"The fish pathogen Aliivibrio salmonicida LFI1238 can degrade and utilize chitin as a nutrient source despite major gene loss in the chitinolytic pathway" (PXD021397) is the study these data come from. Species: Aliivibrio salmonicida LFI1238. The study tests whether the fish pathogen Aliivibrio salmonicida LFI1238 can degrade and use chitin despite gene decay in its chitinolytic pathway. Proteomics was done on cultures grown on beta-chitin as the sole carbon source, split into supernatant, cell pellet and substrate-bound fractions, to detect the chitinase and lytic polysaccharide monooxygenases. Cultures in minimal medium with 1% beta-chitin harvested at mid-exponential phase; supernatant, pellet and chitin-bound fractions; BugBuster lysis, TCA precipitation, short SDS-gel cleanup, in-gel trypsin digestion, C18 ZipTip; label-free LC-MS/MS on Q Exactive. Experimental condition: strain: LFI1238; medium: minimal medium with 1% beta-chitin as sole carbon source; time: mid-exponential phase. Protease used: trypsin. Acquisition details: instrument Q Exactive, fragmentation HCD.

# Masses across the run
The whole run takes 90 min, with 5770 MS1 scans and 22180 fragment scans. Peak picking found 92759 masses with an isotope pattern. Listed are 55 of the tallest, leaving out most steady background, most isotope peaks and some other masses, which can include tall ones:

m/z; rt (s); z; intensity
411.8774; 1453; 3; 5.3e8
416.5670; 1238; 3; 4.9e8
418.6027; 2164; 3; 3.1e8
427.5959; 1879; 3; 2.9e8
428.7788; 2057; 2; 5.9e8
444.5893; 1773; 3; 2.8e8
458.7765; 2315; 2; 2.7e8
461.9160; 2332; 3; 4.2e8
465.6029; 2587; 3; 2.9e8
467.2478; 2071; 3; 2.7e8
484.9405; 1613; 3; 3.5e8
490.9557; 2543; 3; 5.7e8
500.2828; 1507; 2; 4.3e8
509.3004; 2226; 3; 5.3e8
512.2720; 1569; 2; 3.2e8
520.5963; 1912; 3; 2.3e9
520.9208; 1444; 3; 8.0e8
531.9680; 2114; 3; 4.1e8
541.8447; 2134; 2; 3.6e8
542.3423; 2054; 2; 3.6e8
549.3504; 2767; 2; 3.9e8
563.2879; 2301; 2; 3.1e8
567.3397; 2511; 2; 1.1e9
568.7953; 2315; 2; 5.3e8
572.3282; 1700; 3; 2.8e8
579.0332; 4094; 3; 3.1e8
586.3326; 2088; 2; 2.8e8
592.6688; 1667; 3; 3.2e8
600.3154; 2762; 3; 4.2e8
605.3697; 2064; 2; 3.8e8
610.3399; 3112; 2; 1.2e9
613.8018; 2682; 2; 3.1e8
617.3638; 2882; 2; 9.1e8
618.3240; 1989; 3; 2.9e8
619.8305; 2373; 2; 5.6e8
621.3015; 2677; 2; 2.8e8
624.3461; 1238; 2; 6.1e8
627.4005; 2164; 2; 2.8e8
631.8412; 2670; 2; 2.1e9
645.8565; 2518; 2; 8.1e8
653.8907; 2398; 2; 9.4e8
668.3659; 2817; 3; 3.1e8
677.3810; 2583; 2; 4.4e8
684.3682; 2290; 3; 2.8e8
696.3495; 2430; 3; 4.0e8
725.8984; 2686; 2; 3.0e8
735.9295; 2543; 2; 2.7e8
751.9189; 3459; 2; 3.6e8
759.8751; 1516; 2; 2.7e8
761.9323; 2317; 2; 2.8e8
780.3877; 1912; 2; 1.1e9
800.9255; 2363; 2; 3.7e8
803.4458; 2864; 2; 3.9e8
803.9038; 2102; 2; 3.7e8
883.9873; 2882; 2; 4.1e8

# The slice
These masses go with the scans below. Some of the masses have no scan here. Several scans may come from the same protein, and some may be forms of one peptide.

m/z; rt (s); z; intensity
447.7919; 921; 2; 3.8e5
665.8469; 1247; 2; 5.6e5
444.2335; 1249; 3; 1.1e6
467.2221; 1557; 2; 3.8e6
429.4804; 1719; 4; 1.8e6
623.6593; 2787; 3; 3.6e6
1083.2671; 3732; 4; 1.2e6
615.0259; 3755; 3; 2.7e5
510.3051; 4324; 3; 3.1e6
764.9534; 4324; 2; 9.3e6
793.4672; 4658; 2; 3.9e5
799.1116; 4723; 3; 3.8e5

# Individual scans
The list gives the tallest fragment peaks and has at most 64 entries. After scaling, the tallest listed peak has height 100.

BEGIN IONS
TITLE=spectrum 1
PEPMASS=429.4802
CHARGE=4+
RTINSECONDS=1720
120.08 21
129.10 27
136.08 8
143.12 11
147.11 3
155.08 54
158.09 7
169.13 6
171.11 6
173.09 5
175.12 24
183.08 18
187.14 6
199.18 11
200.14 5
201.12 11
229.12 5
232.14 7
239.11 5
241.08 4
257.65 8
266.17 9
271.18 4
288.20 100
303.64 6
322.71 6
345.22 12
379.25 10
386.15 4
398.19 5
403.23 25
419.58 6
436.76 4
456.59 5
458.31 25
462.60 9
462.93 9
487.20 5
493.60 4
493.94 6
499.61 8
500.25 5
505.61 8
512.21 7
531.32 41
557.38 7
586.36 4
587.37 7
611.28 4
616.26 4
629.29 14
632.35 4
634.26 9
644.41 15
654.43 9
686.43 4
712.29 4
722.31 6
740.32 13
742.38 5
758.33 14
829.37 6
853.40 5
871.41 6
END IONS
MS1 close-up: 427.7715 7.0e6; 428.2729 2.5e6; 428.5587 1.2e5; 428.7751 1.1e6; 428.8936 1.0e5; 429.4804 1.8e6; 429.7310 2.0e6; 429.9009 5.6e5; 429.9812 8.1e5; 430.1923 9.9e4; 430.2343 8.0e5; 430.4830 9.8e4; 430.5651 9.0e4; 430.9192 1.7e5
Assignment: EAEERDIDLIKDLR
Posterior probability: 0.99
Not ruled out: nothing close
Protein: Uncharacterized protein (VSAL_I2848, B6ENB4)
Peak labels: 175.12 = y1, 288.20 = y2, 403.23 = y3, 531.32 = y4, 266.17 = y4²⁺, 644.41 = y5, 322.71 = y5²⁺, 379.25 = y6²⁺, 436.76 = y7²⁺, 419.58 = y10³⁺, 462.60 = y11³⁺, 505.61 = y12³⁺, 158.09 = y1-NH3, 271.18 = y2-NH3, 257.65 = y4-NH3²⁺, 183.08 = b2-H2O, 712.29 = b6-H2O, 173.09 = a2, 201.12 = DI-CO internal, 229.12 = DI internal, 500.25 = RDID internal, 462.93 = y11³⁺ iso1

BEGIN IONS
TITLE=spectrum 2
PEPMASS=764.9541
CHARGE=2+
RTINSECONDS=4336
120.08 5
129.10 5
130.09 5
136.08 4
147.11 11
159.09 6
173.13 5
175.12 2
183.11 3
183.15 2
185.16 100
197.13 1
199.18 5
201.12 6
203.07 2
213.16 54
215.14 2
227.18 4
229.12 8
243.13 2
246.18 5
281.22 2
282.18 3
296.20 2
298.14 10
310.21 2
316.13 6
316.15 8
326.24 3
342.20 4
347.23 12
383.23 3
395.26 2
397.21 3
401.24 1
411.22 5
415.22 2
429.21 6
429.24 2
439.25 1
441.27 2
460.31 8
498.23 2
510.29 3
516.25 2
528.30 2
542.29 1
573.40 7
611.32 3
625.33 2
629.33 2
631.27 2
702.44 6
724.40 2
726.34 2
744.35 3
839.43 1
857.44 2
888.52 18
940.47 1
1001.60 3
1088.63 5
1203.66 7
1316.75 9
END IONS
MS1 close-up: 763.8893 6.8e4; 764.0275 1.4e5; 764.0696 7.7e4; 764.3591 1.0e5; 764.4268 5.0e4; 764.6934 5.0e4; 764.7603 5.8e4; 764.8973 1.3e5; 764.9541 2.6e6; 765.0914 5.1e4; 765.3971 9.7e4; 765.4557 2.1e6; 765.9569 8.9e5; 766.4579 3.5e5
Assignment: VILDSIWELLTVK
Posterior probability: 0.99
Not ruled out: nothing close
Protein: Uncharacterized protein (VSAL_I2848, B6ENB4)
Peak labels: 147.11 = y1, 246.18 = y2, 347.23 = y3, 460.31 = y4, 573.40 = y5, 702.44 = y6, 888.52 = y7, 1001.60 = y8, 1088.63 = y9, 1203.66 = y10, 1316.75 = y11, 213.16 = b2, 326.24 = b3, 441.27 = b4, 528.30 = b5, 129.10 = y1-H2O, 130.09 = y1-NH3, 510.29 = b5-H2O, 185.16 = a2, 173.13 = SI-CO internal, 183.11 = SI-H2O internal, 197.13 = LT-H2O internal, 199.18 = IL-CO internal, 201.12 = SI internal, 203.07 = DS internal, 215.14 = LT internal, 227.18 = IL internal, 229.12 = LD internal, 243.13 = EL internal, 298.14 = LDS-H2O internal, 316.13 = WE internal, 316.15 = LDS internal, 342.20 = ILD internal, 429.21 = IWE internal, 429.24 = ILDS internal, 516.25 = SIWE internal, 159.09 = immonium W

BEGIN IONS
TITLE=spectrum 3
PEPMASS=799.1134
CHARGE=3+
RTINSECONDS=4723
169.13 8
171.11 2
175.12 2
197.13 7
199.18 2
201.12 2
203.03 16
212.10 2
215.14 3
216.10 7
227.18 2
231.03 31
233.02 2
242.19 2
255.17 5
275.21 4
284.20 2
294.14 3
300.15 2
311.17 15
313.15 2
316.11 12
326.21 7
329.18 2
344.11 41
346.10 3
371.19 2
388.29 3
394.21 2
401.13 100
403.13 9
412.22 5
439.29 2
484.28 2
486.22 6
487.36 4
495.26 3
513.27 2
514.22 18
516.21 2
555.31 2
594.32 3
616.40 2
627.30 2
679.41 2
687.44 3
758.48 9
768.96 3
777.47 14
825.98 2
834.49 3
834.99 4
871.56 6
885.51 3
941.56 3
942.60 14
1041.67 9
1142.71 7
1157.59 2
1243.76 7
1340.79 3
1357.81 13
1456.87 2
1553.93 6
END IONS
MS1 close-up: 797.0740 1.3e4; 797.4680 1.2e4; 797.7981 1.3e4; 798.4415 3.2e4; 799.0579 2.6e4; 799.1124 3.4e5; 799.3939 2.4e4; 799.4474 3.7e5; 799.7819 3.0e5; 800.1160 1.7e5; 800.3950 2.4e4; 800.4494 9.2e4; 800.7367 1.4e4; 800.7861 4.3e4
Assignment: no peptide assigned

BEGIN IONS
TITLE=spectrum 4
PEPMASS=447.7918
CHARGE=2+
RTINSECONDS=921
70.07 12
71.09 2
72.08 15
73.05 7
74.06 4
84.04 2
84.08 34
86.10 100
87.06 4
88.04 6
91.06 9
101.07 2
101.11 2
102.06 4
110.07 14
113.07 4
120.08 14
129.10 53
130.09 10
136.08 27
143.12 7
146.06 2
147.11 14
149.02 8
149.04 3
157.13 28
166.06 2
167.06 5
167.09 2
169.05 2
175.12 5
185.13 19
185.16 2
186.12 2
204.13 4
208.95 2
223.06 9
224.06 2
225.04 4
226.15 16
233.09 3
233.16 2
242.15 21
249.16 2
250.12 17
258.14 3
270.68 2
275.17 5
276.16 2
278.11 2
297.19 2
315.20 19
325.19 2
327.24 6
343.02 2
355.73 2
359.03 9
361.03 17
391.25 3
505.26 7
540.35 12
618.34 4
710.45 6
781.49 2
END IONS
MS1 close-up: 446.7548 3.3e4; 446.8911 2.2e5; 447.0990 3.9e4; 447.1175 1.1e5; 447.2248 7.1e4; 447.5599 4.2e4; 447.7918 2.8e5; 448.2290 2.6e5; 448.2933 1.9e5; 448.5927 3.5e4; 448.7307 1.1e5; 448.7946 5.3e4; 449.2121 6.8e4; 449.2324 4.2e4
Assignment: LAGLPKPAK
Posterior probability: 0.99
Not ruled out: nothing close
Protein: Sulfurtransferase (VSAL_I1705, B6EMK4)
Peak labels: 147.11 = y1, 315.20 = y3, 540.35 = y5, 270.68 = y5²⁺, 710.45 = y7, 355.73 = y7²⁺, 781.49 = y8, 391.25 = y8²⁺, 185.13 = b2, 242.15 = b3, 129.10 = y1-H2O, 130.09 = y1-NH3, 297.19 = y3-H2O, 157.13 = a2, 226.15 = PK internal, 70.07 = immonium P, 84.08 = immonium K-NH3, 86.10 = immonium L/I, 101.11 = immonium K

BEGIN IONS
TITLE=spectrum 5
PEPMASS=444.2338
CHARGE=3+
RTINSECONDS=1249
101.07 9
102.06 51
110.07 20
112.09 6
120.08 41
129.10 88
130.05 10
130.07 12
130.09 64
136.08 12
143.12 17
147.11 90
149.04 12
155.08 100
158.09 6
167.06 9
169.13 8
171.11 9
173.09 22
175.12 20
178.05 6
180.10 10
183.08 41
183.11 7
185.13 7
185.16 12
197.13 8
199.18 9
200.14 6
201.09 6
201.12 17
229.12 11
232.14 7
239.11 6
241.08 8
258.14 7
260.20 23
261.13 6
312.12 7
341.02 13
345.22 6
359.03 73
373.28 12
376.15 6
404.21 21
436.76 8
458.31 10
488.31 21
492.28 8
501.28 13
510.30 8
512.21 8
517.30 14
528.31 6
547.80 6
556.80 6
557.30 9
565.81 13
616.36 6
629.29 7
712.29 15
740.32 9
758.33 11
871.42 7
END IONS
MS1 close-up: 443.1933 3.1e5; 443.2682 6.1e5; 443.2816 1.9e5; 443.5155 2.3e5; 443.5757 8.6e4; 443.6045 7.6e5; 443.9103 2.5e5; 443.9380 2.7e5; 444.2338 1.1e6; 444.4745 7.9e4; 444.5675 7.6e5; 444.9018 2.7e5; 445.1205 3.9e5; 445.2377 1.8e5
Assignment: EAEERDIDLIK
Posterior probability: 0.99
Not ruled out: nothing close
Protein: Uncharacterized protein (VSAL_I2848, B6ENB4)
Peak labels: 147.11 = y1, 260.20 = y2, 373.28 = y3, 488.31 = y4, 436.76 = y7²⁺, 501.28 = y8²⁺, 565.81 = y9²⁺, 201.09 = b2, 129.10 = y1-H2O, 130.09 = y1-NH3, 492.28 = y8-H2O²⁺, 556.80 = y9-H2O²⁺, 183.08 = b2-H2O, 312.12 = b3-H2O, 712.29 = b6-H2O, 102.06 = a1, 173.09 = a2, 112.09 = immonium R-NH3
Apparently also in the isolation window: KQVATLAVIGAEK/3 at m/z 443.27, with 404.21 = y4, 517.30 = y5, 528.31 = b5, 616.36 = y6

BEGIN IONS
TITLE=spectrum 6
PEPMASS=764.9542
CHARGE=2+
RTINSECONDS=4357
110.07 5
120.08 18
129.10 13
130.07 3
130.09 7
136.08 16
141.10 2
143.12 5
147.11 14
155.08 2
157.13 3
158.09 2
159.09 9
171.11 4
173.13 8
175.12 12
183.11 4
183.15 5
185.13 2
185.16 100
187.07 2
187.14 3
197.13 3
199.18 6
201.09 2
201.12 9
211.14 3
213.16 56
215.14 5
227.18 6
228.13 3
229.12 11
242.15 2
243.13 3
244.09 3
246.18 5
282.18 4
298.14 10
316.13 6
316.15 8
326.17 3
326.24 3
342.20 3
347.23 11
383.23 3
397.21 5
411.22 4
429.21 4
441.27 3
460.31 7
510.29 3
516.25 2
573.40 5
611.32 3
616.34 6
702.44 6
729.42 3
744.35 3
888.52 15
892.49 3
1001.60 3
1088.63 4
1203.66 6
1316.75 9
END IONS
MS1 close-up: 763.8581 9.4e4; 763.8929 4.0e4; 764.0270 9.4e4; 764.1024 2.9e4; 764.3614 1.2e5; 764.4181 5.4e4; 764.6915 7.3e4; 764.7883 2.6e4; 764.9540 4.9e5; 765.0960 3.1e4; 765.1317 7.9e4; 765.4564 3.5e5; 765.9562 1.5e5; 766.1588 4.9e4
Same precursor as scan 2 and at about the same time. The peaks in common include scan 2's y4, y5, y6, y7, y8, y9, y10 and y11.
Assignment: VILDSIWELLTVK
Posterior probability: 0.99
Not ruled out: nothing close
Protein: Uncharacterized protein (VSAL_I2848, B6ENB4)
Peak labels: 147.11 = y1, 246.18 = y2, 347.23 = y3, 460.31 = y4, 573.40 = y5, 702.44 = y6, 888.52 = y7, 1001.60 = y8, 1088.63 = y9, 1203.66 = y10, 1316.75 = y11, 213.16 = b2, 326.24 = b3, 441.27 = b4, 129.10 = y1-H2O, 130.09 = y1-NH3, 510.29 = b5-H2O, 185.16 = a2, 173.13 = SI-CO internal, 183.11 = SI-H2O internal, 187.14 = LT-CO internal, 197.13 = LT-H2O internal, 199.18 = IL-CO internal, 201.12 = SI internal, 215.14 = LT internal, 227.18 = IL internal, 229.12 = LD internal, 243.13 = EL internal, 298.14 = LDS-H2O internal, 316.13 = WE internal, 316.15 = LDS internal, 342.20 = ILD internal, 429.21 = IWE internal, 516.25 = SIWE internal, 159.09 = immonium W

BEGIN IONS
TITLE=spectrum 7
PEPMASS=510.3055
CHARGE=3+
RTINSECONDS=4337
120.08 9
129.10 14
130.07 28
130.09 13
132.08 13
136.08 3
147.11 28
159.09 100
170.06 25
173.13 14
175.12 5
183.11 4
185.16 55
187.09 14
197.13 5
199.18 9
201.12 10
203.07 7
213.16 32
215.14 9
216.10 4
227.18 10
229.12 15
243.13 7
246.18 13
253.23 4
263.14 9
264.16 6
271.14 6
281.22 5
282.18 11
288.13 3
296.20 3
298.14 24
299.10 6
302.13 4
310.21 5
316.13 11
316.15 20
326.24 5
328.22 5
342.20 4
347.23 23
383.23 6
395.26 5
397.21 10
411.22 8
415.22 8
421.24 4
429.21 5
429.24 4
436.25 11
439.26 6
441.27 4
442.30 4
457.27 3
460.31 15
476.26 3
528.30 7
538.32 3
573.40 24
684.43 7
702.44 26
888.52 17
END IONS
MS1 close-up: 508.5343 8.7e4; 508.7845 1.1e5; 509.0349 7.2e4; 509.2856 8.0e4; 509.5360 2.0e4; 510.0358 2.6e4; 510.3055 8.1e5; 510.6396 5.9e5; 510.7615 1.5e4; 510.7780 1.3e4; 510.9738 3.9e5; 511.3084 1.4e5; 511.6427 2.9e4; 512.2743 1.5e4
Same neutral mass as scan 6, at another charge and at about the same time. Recurring here: scan 6's b4, y1, y2, y3, y4, y5, y6 and y7.
Assignment: VILDSIWELLTVK
Posterior probability: 0.99
Not ruled out: nothing close
Protein: Uncharacterized protein (VSAL_I2848, B6ENB4)
Peak labels: 147.11 = y1, 246.18 = y2, 347.23 = y3, 460.31 = y4, 573.40 = y5, 702.44 = y6, 888.52 = y7, 213.16 = b2, 326.24 = b3, 441.27 = b4, 528.30 = b5, 129.10 = y1-H2O, 130.09 = y1-NH3, 442.30 = y4-H2O, 684.43 = y6-H2O, 436.25 = y7-NH3²⁺, 185.16 = a2, 173.13 = SI-CO internal, 183.11 = SI-H2O internal, 197.13 = LT-H2O internal, 199.18 = IL-CO internal, 201.12 = SI internal, 203.07 = DS internal, 215.14 = LT internal, 227.18 = IL internal, 229.12 = LD internal, 243.13 = EL internal, 288.13 = WE-CO internal, 298.14 = LDS-H2O internal, 310.21 = LLT-H2O internal, 316.13 = WE internal, 316.15 = LDS internal, 328.22 = LLT internal, 342.20 = ILD internal, 429.21 = IWE internal, 457.27 = ELLT internal, 159.09 = immonium W

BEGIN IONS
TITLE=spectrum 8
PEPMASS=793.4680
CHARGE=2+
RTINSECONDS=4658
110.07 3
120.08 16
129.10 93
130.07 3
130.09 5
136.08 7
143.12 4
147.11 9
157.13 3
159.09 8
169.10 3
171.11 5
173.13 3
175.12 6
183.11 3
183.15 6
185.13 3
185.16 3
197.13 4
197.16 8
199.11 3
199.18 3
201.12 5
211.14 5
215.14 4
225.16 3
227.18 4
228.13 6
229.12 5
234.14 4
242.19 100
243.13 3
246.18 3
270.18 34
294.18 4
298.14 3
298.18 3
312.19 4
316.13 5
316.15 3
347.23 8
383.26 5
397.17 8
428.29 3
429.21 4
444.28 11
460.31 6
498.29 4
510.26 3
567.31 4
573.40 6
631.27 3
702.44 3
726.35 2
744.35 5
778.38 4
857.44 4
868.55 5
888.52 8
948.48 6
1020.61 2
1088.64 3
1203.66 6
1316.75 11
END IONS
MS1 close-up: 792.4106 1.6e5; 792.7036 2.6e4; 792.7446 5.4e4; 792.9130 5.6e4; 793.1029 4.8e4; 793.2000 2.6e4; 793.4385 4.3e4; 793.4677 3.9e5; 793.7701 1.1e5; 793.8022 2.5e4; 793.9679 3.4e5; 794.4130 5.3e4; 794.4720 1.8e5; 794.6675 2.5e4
Against scan 7, the neutral mass is about 57.03 Da heavier. Recurring here: scan 7's y1, y2, y3, y4, y5, y6 and y7. Shifted by that mass: that scan's b2 to 270.18, b3 to 383.26, b4 to 498.29.
Assignment: [+57.0215]-VILDSIWELLTVK
Posterior probability: 0.70
Not ruled out: something else (0.30)
Protein: Uncharacterized protein (VSAL_I2848, B6ENB4), if the peptide is right
Peak labels: 147.11 = y1, 246.18 = y2, 347.23 = y3, 460.31 = y4, 573.40 = y5, 702.44 = y6, 888.52 = y7, 1088.64 = y9, 1203.66 = y10, 1316.75 = y11, 270.18 = b2, 383.26 = b3, 498.29 = b4, 130.09 = y1-NH3, 567.31 = b5-H2O, 129.10 = a1, 242.19 = a2, 173.13 = SI-CO internal, 183.11 = SI-H2O internal, 197.13 = LT-H2O internal, 199.18 = IL-CO internal, 201.12 = SI internal, 215.14 = LT internal, 227.18 = IL internal, 229.12 = LD internal, 243.13 = EL internal, 298.14 = LDS-H2O internal, 316.13 = WE internal, 316.15 = LDS internal, 429.21 = IWE internal, 159.09 = immonium W

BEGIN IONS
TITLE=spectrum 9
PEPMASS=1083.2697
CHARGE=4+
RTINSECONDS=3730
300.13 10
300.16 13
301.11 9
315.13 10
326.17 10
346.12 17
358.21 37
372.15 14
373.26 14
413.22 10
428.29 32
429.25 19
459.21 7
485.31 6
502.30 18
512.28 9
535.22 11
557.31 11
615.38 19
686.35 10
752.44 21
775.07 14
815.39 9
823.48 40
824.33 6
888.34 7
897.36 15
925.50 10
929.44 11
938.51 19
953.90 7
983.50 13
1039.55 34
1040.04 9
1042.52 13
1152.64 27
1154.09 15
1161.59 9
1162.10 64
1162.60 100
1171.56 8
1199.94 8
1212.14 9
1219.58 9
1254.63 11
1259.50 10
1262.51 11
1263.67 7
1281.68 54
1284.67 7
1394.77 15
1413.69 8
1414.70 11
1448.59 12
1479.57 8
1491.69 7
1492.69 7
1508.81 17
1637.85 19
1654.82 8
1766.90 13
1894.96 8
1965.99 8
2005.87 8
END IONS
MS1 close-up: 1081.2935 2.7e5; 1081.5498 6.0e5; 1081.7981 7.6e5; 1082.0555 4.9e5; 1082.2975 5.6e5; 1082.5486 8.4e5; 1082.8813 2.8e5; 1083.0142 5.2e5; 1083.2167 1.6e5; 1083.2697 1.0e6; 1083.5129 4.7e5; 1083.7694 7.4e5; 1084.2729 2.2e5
Assignment: DAQGYLM[+15.9949]NHTDWSEELVPFLAQEENIELTDAHLEVVR picked at isotope +2
Posterior probability: 0.98
Not ruled out: nothing close
Protein: Sulfurtransferase (VSAL_I1705, B6EMK4)
Peak labels: 373.26 = y3, 502.30 = y4, 615.38 = y5, 752.44 = y6, 823.48 = y7, 938.51 = y8, 1039.55 = y9, 1152.64 = y10, 1281.68 = y11, 1394.77 = y12, 1508.81 = y13, 1637.85 = y14, 1766.90 = y15, 1894.96 = y16, 1965.99 = y17, 983.50 = y17²⁺, 1040.04 = y18²⁺, 1162.10 = y20²⁺, 775.07 = y20³⁺, 315.13 = b3, 372.15 = b4, 535.22 = b5, 1262.51 = b11, 1448.59 = b12, 897.36 = b15²⁺, 953.90 = b16²⁺, 2005.87 = b17, 1263.67 = y11-H2O, 888.34 = b15-H2O²⁺, 346.12 = SEE internal, 358.21 = PFL internal, 429.25 = PFLA internal, 459.21 = SEEL internal, 557.31 = PFLAQ internal, 686.35 = PFLAQE internal, 1162.60 = y20²⁺ iso1

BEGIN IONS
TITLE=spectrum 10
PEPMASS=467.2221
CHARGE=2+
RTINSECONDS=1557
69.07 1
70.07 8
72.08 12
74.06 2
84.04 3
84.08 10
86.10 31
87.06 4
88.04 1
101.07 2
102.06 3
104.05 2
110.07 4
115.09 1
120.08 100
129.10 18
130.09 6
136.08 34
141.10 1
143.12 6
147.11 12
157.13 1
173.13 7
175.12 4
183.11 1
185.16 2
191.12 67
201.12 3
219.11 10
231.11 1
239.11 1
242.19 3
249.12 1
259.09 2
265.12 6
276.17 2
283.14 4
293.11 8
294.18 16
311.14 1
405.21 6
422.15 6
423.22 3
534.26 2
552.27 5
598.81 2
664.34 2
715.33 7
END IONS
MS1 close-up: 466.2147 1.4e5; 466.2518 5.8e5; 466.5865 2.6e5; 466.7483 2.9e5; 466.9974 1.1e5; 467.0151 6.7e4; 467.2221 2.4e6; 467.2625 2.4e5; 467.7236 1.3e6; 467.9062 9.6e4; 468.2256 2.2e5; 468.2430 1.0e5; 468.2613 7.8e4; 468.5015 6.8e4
Assignment: AFYEEFK
Posterior probability: 0.99
Not ruled out: nothing close
Protein: Sulfurtransferase (VSAL_I1705, B6EMK4)
Peak labels: 147.11 = y1, 294.18 = y2, 423.22 = y3, 552.27 = y4, 715.33 = y5, 219.11 = b2, 129.10 = y1-H2O, 130.09 = y1-NH3, 276.17 = y2-H2O, 405.21 = y3-H2O, 534.26 = y4-H2O, 191.12 = a2, 259.09 = EE internal, 265.12 = YE-CO internal, 283.14 = FY-CO internal, 293.11 = YE internal, 311.14 = FY internal, 422.15 = YEE internal, 84.04 = immonium E-H2O, 84.08 = immonium K-NH3, 102.06 = immonium E, 120.08 = immonium F, 136.08 = immonium Y

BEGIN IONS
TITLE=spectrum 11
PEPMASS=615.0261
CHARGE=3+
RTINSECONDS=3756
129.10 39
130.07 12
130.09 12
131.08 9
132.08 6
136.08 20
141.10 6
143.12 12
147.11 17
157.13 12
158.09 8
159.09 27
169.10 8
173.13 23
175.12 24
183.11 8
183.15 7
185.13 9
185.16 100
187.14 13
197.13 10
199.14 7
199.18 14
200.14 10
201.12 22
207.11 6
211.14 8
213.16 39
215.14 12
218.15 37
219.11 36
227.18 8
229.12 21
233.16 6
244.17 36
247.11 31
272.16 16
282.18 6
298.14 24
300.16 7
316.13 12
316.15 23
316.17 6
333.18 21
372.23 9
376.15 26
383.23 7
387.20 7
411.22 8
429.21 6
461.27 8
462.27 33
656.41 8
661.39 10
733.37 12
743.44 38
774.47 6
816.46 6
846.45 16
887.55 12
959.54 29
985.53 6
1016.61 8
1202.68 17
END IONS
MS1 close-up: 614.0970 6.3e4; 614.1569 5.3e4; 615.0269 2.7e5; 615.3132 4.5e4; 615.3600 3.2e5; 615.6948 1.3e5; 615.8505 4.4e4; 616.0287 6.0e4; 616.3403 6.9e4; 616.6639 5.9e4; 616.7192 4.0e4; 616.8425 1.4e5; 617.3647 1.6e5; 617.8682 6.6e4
Compared with scan 7, this peptide measures about 314.16 Da heavier. The peaks in common include scan 7's b2 and y1. Shifted by that mass: that scan's y3 to 661.39 (y6 here), y4 to 774.47 (y7 here), y5 to 887.55 (y8 here), y6 to 1016.61 (y9 here), y7 to 1202.68 (y10 here).
Assignment: VILDSIWELLTVKN[+0.9840]AK
Posterior probability: 0.99
Not ruled out: nothing close
Protein: Uncharacterized protein (VSAL_I2848, B6ENB4)
Peak labels: 147.11 = y1, 218.15 = y2, 333.18 = y3, 461.27 = y4, 661.39 = y6, 774.47 = y7, 887.55 = y8, 1016.61 = y9, 1202.68 = y10, 213.16 = b2, 129.10 = y1-H2O, 130.09 = y1-NH3, 200.14 = y2-H2O, 201.12 = y2-NH3, 316.15 = y3-NH3, 272.16 = y5-NH3²⁺, 185.16 = a2, 387.20 = SIW internal, 429.21 = IWE internal, 159.09 = immonium W

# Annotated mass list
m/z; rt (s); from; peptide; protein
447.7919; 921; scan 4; LAGLPKPAK; Sulfurtransferase (B6EMK4)
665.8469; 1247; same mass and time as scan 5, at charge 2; EAEERDIDLIK; Uncharacterized protein (B6ENB4)
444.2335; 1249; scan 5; EAEERDIDLIK; Uncharacterized protein (B6ENB4)
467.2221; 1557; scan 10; AFYEEFK; Sulfurtransferase (B6EMK4)
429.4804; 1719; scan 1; EAEERDIDLIKDLR; Uncharacterized protein (B6ENB4)
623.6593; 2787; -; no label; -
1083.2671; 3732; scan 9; DAQGYLM[+15.9949]NHTDWSEELVPFLAQEENIELTDAHLEVVR picked at isotope +2; Sulfurtransferase (B6EMK4)
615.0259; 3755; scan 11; VILDSIWELLTVKN[+0.9840]AK; Uncharacterized protein (B6ENB4)
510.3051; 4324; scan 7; VILDSIWELLTVK; Uncharacterized protein (B6ENB4)
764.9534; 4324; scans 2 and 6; VILDSIWELLTVK; Uncharacterized protein (B6ENB4)
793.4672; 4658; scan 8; [+57.0215]-VILDSIWELLTVK (uncertain); Uncharacterized protein (B6ENB4), if the peptide is right
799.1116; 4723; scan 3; no label; -

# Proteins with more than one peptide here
- Scans 1, 2, 5, 6, 7 and 11: 4 peptides of Uncharacterized protein (VSAL_I2848, B6ENB4). These scans cover residues 50-65 and 167-180 of its 197 residues. Scan 8 may belong here too.
- Scans 4, 9 and 10: 3 peptides of Sulfurtransferase (VSAL_I1705, B6EMK4). These scans cover residues 11-47, 51-57 and 98-106 of its 108 residues.